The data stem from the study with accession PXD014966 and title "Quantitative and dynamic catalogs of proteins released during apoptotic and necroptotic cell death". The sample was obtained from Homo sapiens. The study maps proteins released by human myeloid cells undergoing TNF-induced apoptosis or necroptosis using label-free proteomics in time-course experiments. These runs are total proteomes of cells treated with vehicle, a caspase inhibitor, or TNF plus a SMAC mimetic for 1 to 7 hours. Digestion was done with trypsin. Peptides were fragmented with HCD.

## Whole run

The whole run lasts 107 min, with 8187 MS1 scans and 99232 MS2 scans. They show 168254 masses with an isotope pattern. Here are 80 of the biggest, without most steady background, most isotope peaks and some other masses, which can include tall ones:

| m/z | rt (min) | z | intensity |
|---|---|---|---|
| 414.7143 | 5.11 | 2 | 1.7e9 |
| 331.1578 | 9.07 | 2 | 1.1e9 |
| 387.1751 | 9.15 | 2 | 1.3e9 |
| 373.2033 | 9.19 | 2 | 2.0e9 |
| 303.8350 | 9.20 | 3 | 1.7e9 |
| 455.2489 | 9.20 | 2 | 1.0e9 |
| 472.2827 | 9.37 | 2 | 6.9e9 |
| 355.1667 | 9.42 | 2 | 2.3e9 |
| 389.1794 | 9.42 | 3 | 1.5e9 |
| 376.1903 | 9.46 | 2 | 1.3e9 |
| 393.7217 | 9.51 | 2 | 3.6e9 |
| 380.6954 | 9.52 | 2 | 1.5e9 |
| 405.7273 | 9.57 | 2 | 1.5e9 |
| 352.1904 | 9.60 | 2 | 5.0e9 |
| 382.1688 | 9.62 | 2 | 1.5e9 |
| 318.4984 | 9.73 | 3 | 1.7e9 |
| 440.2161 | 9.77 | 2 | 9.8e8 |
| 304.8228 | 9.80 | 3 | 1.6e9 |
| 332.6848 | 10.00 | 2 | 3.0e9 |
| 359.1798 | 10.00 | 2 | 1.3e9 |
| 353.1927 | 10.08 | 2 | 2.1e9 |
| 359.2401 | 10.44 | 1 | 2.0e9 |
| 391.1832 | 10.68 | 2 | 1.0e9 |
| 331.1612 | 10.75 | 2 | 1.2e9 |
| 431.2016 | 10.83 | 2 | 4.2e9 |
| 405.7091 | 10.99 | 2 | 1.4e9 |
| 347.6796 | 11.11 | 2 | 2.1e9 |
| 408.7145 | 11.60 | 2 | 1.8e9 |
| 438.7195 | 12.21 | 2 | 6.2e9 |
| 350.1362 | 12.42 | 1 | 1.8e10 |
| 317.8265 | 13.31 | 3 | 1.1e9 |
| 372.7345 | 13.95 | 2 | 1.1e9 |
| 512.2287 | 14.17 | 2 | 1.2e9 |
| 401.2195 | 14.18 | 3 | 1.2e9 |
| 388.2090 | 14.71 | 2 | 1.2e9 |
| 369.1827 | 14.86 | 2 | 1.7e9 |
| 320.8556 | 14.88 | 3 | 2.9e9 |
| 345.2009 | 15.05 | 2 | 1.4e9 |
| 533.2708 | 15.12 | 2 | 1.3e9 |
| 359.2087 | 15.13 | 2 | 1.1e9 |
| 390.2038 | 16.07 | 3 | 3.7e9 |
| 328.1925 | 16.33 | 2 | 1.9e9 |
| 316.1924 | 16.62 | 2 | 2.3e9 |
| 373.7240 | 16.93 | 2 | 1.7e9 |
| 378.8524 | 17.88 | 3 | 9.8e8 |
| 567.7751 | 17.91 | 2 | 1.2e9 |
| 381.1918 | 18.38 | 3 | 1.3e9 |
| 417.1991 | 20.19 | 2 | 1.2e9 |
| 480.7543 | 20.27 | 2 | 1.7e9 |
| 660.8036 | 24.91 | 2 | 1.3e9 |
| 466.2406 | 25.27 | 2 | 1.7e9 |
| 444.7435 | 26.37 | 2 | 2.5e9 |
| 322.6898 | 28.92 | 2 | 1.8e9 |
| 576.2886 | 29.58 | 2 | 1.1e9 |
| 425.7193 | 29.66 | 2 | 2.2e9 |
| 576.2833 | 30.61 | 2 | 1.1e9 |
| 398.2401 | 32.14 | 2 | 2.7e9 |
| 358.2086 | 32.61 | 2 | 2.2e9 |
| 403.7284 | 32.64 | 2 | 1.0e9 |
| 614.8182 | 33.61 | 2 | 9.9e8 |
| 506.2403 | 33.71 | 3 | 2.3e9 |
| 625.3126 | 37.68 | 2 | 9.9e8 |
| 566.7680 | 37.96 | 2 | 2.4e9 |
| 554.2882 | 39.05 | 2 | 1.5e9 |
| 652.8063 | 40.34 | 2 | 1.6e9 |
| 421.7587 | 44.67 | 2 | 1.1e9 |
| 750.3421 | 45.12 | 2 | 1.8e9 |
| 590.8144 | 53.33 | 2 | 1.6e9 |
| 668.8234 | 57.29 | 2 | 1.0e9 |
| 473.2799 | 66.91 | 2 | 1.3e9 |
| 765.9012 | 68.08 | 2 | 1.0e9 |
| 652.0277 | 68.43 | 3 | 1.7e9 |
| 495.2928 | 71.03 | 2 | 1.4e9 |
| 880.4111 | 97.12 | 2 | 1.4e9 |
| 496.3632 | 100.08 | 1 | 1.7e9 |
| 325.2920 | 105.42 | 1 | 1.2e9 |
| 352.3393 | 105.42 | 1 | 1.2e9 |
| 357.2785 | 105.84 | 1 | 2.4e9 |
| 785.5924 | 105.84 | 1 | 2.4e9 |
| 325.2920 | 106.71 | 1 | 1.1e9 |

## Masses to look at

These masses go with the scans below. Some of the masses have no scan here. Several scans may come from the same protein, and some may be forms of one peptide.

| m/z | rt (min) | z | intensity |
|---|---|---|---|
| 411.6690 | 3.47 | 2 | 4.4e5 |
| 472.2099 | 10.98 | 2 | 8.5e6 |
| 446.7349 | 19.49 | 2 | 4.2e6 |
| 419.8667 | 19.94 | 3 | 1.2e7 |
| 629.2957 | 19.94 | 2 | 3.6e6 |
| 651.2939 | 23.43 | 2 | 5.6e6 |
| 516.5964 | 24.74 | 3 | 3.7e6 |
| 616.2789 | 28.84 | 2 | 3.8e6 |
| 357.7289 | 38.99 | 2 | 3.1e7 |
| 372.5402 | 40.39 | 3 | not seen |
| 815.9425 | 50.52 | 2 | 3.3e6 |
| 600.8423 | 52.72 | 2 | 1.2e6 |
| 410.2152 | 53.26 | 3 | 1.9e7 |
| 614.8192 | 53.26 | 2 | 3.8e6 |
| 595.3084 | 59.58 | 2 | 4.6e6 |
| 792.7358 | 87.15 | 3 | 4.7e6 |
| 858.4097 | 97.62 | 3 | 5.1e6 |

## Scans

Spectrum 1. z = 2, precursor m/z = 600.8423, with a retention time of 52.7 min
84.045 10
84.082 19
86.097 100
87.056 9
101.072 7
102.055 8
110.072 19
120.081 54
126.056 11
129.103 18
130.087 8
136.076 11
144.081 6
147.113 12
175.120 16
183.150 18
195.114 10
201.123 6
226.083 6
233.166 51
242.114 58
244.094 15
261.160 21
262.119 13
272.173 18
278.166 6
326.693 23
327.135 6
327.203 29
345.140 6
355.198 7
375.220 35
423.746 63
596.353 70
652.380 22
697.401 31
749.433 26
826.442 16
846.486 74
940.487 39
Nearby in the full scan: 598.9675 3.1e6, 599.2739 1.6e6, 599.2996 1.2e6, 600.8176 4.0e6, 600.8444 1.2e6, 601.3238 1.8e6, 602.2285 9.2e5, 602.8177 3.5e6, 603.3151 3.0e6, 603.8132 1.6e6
Likeliest peptide: SGPLPPPPPVSR (90%)
From: WAS/WASL-interacting protein family member 1 (WIPF1, O43516)
Ion assignments: L/I immonium = 86.097; y8 = 846.486; y8²⁺ = 423.746; b3 = 242.114; y7²⁺ = 375.220; a4 = 327.203; y7 = 749.433; y6²⁺ = 326.693; y6 = 652.380; y1 = 175.120; int(PP) = 195.114; b4 = 355.198
Likely interfering peptide: IFNETPINPR [z=2] - b2 = 261.160; y2 = 272.173; y5 = 596.353; y6 = 697.401; y7 = 826.442; y8 = 940.487

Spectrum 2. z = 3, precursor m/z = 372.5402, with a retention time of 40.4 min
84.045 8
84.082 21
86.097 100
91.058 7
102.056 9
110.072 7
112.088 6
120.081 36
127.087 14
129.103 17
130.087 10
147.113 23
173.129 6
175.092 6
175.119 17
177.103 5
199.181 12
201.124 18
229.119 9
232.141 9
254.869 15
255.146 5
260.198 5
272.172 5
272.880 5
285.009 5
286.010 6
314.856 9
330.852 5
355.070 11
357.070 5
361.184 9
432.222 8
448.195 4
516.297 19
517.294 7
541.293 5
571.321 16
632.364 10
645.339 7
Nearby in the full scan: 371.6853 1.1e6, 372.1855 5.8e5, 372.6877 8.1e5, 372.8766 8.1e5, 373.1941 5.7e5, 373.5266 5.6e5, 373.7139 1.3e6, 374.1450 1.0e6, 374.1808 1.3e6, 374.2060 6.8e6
Likeliest peptide: no confident match

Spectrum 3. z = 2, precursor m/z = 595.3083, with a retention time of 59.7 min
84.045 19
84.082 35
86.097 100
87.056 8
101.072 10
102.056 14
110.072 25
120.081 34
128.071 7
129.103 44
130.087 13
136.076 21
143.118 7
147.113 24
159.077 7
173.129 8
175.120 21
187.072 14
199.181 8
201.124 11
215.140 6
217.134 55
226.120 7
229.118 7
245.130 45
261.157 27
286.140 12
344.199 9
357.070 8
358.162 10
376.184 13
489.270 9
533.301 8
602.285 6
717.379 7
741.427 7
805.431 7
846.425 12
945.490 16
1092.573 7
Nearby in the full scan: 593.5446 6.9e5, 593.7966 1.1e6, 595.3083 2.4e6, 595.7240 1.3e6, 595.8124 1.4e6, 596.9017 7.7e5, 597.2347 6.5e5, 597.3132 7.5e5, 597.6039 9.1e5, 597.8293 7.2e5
Likeliest peptide: PFVEEVIDNK (99%)
From: Glomulin (GLMN, Q92990)
Ion assignments: L/I immonium = 86.097; a2 = 217.134; b2 = 245.130; y1-H2O = 129.103; K-NH3 immonium = 84.082; F immonium = 120.081; y2 = 261.157; y1 = 147.113; E-H2O immonium = 84.045; y8 = 945.490; E immonium = 102.056; y3 = 376.184; y1-NH3 = 130.087; y7 = 846.425; int(VE-CO) = 201.124; int(VEE) = 358.162; b3 = 344.199; y4 = 489.270; N immonium = 87.056; y6 = 717.379; int(VE) = 229.118; b5 = 602.285

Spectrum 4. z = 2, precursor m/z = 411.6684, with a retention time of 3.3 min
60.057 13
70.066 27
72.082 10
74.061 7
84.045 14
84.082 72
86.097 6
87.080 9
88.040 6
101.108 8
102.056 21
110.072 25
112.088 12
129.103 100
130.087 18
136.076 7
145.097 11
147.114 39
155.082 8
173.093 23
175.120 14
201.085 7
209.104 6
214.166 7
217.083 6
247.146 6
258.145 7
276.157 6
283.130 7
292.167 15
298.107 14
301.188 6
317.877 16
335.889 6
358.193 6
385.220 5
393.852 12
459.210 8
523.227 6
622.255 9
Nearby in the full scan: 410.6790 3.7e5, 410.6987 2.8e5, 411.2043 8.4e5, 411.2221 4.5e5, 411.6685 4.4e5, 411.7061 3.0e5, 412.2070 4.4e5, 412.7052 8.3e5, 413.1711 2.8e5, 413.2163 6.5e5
Likeliest peptide: AEADC(cam)EK (90%)
From: Rac GTPase-activating protein 1 (RACGAP1, Q9H0H5)
Ion assignments: y1-H2O = 129.103; K-NH3 immonium = 84.082; y1 = 147.114; a2 = 173.093; E immonium = 102.056; y1-NH3 = 130.087; E-H2O immonium = 84.045; y5 = 622.255; K immonium = 101.108; y2-H2O = 258.145; b2 = 201.085; D immonium = 88.040; y2 = 276.157

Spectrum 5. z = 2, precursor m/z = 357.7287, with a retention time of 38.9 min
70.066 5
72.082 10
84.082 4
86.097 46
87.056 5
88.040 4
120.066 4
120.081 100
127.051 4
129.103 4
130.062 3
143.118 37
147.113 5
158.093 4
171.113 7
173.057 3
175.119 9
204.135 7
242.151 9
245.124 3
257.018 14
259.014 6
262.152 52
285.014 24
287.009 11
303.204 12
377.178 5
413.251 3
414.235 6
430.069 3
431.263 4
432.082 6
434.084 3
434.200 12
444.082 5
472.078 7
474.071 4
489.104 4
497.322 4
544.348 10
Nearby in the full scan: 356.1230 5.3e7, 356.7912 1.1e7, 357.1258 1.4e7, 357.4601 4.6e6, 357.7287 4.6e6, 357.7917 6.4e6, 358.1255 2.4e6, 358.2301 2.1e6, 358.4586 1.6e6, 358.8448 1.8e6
Likeliest peptide: GLIQVGK (98%)
From: DNA-binding protein SATB1 (SATB1, Q01826)
Ion assignments: L/I immonium = 86.097; a2 = 143.118; y3 = 303.204; y5 = 544.348; V immonium = 72.082; y2 = 204.135; b2 = 171.113; y4-NH3 = 414.235; y1 = 147.113; y1-H2O = 129.103; y4 = 431.263; K-NH3 immonium = 84.082; y4-H2O = 413.251

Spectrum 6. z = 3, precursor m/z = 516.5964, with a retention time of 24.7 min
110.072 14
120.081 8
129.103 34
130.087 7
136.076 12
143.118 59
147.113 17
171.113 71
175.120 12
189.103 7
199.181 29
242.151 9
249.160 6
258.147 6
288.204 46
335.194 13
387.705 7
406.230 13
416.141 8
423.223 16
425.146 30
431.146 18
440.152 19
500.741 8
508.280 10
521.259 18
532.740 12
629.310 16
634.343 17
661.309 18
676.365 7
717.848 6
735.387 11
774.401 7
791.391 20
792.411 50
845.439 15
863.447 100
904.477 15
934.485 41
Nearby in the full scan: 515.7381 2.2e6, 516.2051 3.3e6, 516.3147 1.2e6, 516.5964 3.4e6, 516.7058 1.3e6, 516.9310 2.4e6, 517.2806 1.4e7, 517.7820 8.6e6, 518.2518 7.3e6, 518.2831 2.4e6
Likeliest peptide: IISGIHM(ox)QTSESTK (90%)
From: Platelet endothelial cell adhesion molecule (PECAM1, P16284)
Ion assignments: y1-H2O = 129.103; a2 = 199.181; y12²⁺ = 661.309; y1 = 147.113; y12-CH4SO²⁺ = 629.310; H immonium = 110.072; y3 = 335.194; y9²⁺ = 532.740; y9-CH4SO²⁺ = 500.741; y1-NH3 = 130.087; y13²⁺ = 717.848
Likely interfering peptide: VAAGTLDASTK [z=2] - b2 = 171.113; b3 = 242.151; y4 = 406.230; y5 = 521.259; y6 = 634.343; y7 = 735.387; y8 = 792.411; y9 = 863.447; y10 = 934.485

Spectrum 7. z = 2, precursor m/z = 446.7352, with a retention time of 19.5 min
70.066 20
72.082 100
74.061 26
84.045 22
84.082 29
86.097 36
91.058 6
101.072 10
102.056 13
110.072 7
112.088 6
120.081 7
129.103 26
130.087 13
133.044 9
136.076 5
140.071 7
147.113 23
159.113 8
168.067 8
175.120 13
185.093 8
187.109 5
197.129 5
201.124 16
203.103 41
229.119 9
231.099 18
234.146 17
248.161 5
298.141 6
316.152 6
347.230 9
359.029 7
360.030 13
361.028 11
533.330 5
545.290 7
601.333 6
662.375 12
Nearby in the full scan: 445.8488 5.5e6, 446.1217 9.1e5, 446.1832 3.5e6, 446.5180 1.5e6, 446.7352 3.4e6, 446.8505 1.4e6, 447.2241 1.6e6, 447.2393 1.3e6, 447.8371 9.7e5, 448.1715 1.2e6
Likeliest peptide: TEESVISK (98%)
From: Glomulin (GLMN, Q92990)
Ion assignments: V immonium = 72.082; a2 = 203.103; L/I immonium = 86.097; K-NH3 immonium = 84.082; a1 = 74.061; y1-H2O = 129.103; y1 = 147.113; E-H2O immonium = 84.045; b2 = 231.099; y2 = 234.146; int(IS) = 201.124; E immonium = 102.056; y1-NH3 = 130.087; y6 = 662.375; y3 = 347.230; int(SV-CO) = 159.113; int(ESV) = 316.152; int(ESV-H2O) = 298.141; y5 = 533.330; int(SV) = 187.109

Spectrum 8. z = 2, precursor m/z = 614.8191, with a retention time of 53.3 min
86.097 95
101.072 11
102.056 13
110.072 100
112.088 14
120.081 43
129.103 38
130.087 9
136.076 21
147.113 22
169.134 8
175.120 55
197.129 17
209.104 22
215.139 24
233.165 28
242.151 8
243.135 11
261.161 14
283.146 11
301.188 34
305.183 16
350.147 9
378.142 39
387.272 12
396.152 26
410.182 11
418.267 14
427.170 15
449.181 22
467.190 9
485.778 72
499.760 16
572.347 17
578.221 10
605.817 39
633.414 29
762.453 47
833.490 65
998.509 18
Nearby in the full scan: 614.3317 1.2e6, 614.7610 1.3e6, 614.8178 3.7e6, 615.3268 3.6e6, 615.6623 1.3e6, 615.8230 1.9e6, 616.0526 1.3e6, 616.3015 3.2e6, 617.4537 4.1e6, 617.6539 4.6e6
Likeliest peptide: EEHAEFVLVR (99%)
From: DNA-binding protein SATB1 (SATB1, Q01826) (or a close relative)
Ion assignments: H immonium = 110.072; L/I immonium = 86.097; y8²⁺ = 485.778; y7 = 833.490; y1 = 175.120; y6 = 762.453; F immonium = 120.081; b3-H2O = 378.142; precursor-H2O²⁺ = 605.817; y5 = 633.414; b3 = 396.152; b4-H2O = 449.181; int(HA) = 209.104; R-NH3 immonium = 112.088; a1 = 102.056; y3 = 387.272; b5-H2O = 578.221; b4 = 467.190

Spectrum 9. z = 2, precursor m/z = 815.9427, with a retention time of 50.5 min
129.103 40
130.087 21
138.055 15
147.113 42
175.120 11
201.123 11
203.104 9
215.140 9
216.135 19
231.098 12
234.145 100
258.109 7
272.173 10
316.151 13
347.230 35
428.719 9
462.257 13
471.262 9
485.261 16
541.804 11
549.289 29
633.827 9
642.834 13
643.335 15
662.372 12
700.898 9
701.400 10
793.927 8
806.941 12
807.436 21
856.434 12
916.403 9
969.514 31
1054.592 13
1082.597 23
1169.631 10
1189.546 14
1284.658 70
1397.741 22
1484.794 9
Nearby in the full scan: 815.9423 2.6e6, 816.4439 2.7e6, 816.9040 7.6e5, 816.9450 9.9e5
Likeliest peptide: TEQAGR(me2)NALLSDISK (80%)
From: WAS/WASL-interacting protein family member 1 (WIPF1, O43516), if the peptide is right
Ion assignments: y2 = 234.145; b12 = 1284.658; y1 = 147.113; y1-H2O = 129.103; y3 = 347.230; b9 = 969.514; y5 = 549.289; b10 = 1082.597; b13 = 1397.741; precursor-NH3²⁺ = 807.436; y1-NH3 = 130.087; y2-H2O = 216.135; b9²⁺ = 485.261; b12²⁺ 13C = 643.335; b12²⁺ = 642.834; y4 = 462.257; int(LSD) = 316.151; y6 = 662.372; b8 = 856.434; precursor-H2O²⁺ = 806.941; b2 = 231.098; b10²⁺ = 541.804; int(LS) = 201.123; y13²⁺ 13C = 701.400; b11 = 1169.631; a2 = 203.104; b8²⁺ = 428.719; b12-H2O²⁺ = 633.827; y13²⁺ = 700.898; int(EQ) = 258.109

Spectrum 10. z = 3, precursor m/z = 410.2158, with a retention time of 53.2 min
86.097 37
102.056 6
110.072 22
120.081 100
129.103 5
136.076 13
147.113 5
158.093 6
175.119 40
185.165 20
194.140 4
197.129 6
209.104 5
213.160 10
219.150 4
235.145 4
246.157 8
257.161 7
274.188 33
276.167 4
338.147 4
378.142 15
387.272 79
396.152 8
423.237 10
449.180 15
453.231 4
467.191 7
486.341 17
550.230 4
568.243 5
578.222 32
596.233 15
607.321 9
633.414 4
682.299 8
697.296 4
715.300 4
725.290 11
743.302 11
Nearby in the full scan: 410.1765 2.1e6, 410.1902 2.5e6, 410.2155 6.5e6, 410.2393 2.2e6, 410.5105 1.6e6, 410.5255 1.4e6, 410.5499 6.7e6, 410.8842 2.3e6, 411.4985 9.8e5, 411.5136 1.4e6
The same neutral mass as scan 8, at another charge and at about the same time. Recurring here: scan 8's b3, b4, y1, y3 and y5.
Likeliest peptide: EEHAEFVLVR (99%)
From: DNA-binding protein SATB1 (SATB1, Q01826) (or a close relative)
Ion assignments: F immonium = 120.081; y3 = 387.272; y1 = 175.119; L/I immonium = 86.097; y2 = 274.188; b5-H2O = 578.222; H immonium = 110.072; int(VL-CO) = 185.165; y4 = 486.341; b5 = 596.233; b3-H2O = 378.142; b4-H2O = 449.180; b6-H2O = 725.290; b6 = 743.302; int(VL) = 213.160; b3 = 396.152; b4 = 467.191; y2-NH3 = 257.161; a1 = 102.056; y1-NH3 = 158.093; int(HA) = 209.104; y3²⁺ = 194.140; int(EHA) = 338.147; y5 = 633.414

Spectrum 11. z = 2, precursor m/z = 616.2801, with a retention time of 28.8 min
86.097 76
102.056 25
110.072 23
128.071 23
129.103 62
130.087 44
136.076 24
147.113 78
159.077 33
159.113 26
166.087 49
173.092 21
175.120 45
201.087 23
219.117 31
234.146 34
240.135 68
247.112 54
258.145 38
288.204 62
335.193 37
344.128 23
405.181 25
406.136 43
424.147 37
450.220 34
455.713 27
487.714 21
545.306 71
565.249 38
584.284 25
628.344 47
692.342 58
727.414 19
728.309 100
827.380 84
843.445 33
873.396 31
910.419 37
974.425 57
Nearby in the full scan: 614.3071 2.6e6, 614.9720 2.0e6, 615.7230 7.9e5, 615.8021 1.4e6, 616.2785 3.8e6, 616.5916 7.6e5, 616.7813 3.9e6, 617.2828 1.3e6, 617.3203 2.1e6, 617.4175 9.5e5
Likeliest peptide: ASVM(ox)VYDDTSK (99%)
From: Ena/VASP-like protein (EVL, Q9UI08)
Ion assignments: y6 = 728.309; y7 = 827.380; y1 = 147.113; b3-H2O = 240.135; y1-H2O = 129.103; y8 = 974.425; int(VM(ox)) = 247.112; y1-NH3 = 130.087; y5 = 565.249; b3 = 258.145; y8-CH4SO = 910.419; y3 = 335.193; y4 = 450.220; y2 = 234.146; b2 = 159.077; int(VM(ox)-CO) = 219.117; y8-CH4SO²⁺ = 455.713; b4 = 405.181; precursor-CH4SO²⁺ = 584.284; Y immonium = 136.076; y8²⁺ = 487.714

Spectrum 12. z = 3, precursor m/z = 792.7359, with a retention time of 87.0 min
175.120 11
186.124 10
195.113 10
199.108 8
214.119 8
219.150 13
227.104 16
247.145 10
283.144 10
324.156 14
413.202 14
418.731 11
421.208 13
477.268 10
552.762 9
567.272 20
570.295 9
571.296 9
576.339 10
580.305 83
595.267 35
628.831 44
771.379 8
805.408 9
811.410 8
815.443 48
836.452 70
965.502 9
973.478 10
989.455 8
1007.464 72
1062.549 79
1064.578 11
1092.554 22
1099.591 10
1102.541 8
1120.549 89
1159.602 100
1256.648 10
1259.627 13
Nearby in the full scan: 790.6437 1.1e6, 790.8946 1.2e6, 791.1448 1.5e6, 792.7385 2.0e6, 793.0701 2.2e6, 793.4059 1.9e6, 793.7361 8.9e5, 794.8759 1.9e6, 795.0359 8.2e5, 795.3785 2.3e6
Likeliest peptide: FYFHPISDLPPPEPYVQTTK (99%)
From: WAS/WASL-interacting protein family member 1 (WIPF1, O43516)
Ion assignments: y10 = 1159.602; b9 = 1120.549; y10²⁺ = 580.305; y9 = 1062.549; b8 = 1007.464; y7 = 836.452; y11²⁺ = 628.831; b4 = 595.267; a9 = 1092.554; a4 = 567.272; int(PE) = 227.104; int(PISD) = 413.202; int(PPE) = 324.156; int(PPPE) = 421.208; y7²⁺ = 418.731; y5 = 576.339; y4 = 477.268; y11 = 1256.648; int(PP) = 195.113; a2 = 283.144; b6 = 805.408; y8 = 965.502; y10-H2O²⁺ = 571.296; int(PE-CO) = 199.108; b9-H2O = 1102.541; b8-H2O = 989.455

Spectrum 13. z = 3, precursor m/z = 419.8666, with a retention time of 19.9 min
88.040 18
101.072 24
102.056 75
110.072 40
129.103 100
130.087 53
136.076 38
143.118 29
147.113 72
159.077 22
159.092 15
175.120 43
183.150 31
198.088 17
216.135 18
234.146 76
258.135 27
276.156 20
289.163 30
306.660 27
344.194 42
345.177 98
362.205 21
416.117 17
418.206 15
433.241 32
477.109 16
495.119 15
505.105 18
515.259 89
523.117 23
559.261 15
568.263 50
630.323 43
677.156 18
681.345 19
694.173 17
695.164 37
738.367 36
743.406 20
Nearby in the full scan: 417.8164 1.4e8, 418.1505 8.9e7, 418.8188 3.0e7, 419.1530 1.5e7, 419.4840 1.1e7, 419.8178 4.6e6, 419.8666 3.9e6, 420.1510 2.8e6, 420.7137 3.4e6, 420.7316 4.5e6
Likeliest peptide: WKEDPSPENR (99%)
From: DNA-binding protein SATB1 (SATB1, Q01826)
Ion assignments: y4 = 515.259; E immonium = 102.056; y1 = 175.120; y2 = 289.163; y4²⁺ = 258.135; D immonium = 88.040; y3 = 418.206; W immonium = 159.092

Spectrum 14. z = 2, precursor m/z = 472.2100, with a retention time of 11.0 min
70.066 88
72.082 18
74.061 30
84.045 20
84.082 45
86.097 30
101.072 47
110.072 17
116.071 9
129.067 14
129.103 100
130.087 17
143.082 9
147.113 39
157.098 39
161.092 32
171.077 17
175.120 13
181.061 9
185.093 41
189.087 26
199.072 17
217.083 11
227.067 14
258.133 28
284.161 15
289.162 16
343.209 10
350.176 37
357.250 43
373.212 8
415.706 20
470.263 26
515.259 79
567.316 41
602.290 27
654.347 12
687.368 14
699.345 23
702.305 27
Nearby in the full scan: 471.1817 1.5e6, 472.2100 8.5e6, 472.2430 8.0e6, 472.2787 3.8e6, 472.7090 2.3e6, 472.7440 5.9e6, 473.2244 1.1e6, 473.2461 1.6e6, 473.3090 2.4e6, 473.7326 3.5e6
Relative to scan 13, the neutral mass is about 314.17 Da lighter. Shared peaks include scan 13's y1, y2, y4 and y4²⁺.
Likeliest peptide: EDPSPENR (99%)
From: DNA-binding protein SATB1 (SATB1, Q01826)
Ion assignments: P immonium = 70.066; y4 = 515.259; y6²⁺ = 350.176; y4²⁺ = 258.133; y5 = 602.290; y6 = 699.345; E-H2O immonium = 84.045; y2 = 289.162; b2-H2O = 227.067; y1 = 175.120; a2 = 217.083

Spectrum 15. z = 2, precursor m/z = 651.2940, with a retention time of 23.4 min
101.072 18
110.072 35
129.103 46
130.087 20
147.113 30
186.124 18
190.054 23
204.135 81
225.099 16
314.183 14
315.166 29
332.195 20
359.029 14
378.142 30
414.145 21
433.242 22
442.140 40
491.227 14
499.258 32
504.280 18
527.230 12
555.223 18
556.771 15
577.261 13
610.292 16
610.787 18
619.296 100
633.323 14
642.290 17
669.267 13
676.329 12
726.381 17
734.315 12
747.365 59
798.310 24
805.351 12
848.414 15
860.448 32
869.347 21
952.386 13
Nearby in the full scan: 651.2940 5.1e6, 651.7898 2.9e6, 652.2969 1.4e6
Likeliest peptide: (ac)-M(ox)DHLNEATQGK (99%)
From: DNA-binding protein SATB1 (SATB1, Q01826)
Ion assignments: precursor-CH4SO²⁺ = 619.296; y2 = 204.135; y7 = 747.365; y1-H2O = 129.103; b3 = 442.140; H immonium = 110.072; y9²⁺ = 499.258; y8 = 860.448; b3-CH4SO = 378.142; y1 = 147.113; y3-NH3 = 315.166; b6 = 798.310; b1 = 190.054; y4 = 433.242; a3 = 414.145; b7 = 869.347; y3 = 332.195; y1-NH3 = 130.087; b4 = 555.223; y2-H2O = 186.124; y5 = 504.280; Q immonium = 101.072; precursor-H2O²⁺ = 642.290; y10²⁺ = 556.771; b4-CH4SO = 491.227; y3-H2O = 314.183; y6 = 633.323; b5 = 669.267; b8-H2O = 952.386; b6-CH4SO = 734.315; b7-CH4SO = 805.351; a4 = 527.230

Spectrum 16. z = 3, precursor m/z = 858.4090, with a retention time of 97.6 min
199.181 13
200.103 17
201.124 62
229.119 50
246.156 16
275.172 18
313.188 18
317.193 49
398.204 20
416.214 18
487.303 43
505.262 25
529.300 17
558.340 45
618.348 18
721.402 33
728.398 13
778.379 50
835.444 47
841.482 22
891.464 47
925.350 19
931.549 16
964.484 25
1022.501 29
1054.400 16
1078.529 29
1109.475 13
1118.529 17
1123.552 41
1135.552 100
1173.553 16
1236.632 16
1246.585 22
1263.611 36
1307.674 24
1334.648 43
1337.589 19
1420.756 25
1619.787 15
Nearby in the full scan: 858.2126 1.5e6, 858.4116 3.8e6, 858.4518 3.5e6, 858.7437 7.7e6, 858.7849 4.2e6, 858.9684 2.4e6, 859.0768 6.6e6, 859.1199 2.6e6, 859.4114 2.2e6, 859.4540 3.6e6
Likeliest peptide: VEEEDDAEHVLALTMLC(cam)LTEGAK (99%)
From: Nucleoplasmin-3 (NPM3, O75607)
Ion assignments: a2 = 201.124; y7 = 778.379; b2 = 229.119; y8 = 891.464; y10 = 1123.552; y9 = 1022.501; y13 = 1420.756; y5 = 505.262; y12 = 1307.674; b12 = 1337.589; y6 = 618.348; y3 = 275.172; y11 = 1236.632; b9 = 1054.400
Likely interfering peptide: AVSSAIAQLLGEVAQGNENYAGIAAR [z=3] - y2 = 246.156; y3 = 317.193; b5 = 416.214; y5 = 487.303; b6 = 529.300; y6 = 558.340; y7 = 721.402; b8 = 728.398; y8 = 835.444; b9 = 841.482; y9 = 964.484; y10 = 1078.529; y11 = 1135.552; y12 = 1263.611; y13 = 1334.648; y16 = 1619.787

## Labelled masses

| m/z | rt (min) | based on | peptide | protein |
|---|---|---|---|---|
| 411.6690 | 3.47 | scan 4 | AEADC(cam)EK | RACGAP1 |
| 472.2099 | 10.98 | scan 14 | EDPSPENR | SATB1 |
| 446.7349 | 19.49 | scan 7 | TEESVISK | GLMN |
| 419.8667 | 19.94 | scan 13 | WKEDPSPENR | SATB1 |
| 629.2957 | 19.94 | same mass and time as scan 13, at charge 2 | WKEDPSPENR | SATB1 |
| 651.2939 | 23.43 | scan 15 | (ac)-M(ox)DHLNEATQGK | SATB1 |
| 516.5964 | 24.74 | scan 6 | IISGIHM(ox)QTSESTK | PECAM1 |
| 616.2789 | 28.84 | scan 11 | ASVM(ox)VYDDTSK | EVL |
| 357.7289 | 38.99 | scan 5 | GLIQVGK | SATB1 |
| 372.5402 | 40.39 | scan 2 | unassigned | - |
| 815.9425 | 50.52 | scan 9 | TEQAGR(me2)NALLSDISK (uncertain) | WIPF1, if the peptide is right |
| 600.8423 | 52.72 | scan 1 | SGPLPPPPPVSR | WIPF1 |
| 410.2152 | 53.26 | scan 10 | EEHAEFVLVR | SATB1 (or a close relative) |
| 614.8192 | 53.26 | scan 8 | EEHAEFVLVR | SATB1 (or a close relative) |
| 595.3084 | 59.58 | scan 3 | PFVEEVIDNK | GLMN |
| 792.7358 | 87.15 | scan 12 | FYFHPISDLPPPEPYVQTTK | WIPF1 |
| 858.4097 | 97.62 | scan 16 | VEEEDDAEHVLALTMLC(cam)LTEGAK | NPM3 |

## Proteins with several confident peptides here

- Scans 1 and 12: 2 peptides of WAS/WASL-interacting protein family member 1 (WIPF1, O43516). These scans cover residues 376-387 and 454-473 of its 503 residues. Scan 9 may belong here too.
- Scans 3 and 7: 2 peptides of Glomulin (GLMN, Q92990). These scans cover residues 186-195 and 327-334 of its 594 residues.
- Scans 5, 8, 10, 13, 14 and 15: 5 peptides of DNA-binding protein SATB1 (SATB1, Q01826). These scans cover residues 1-11, 93-102, 130-136 and 534-543 of its 763 residues. 1 of the peptides could also come from a close relative.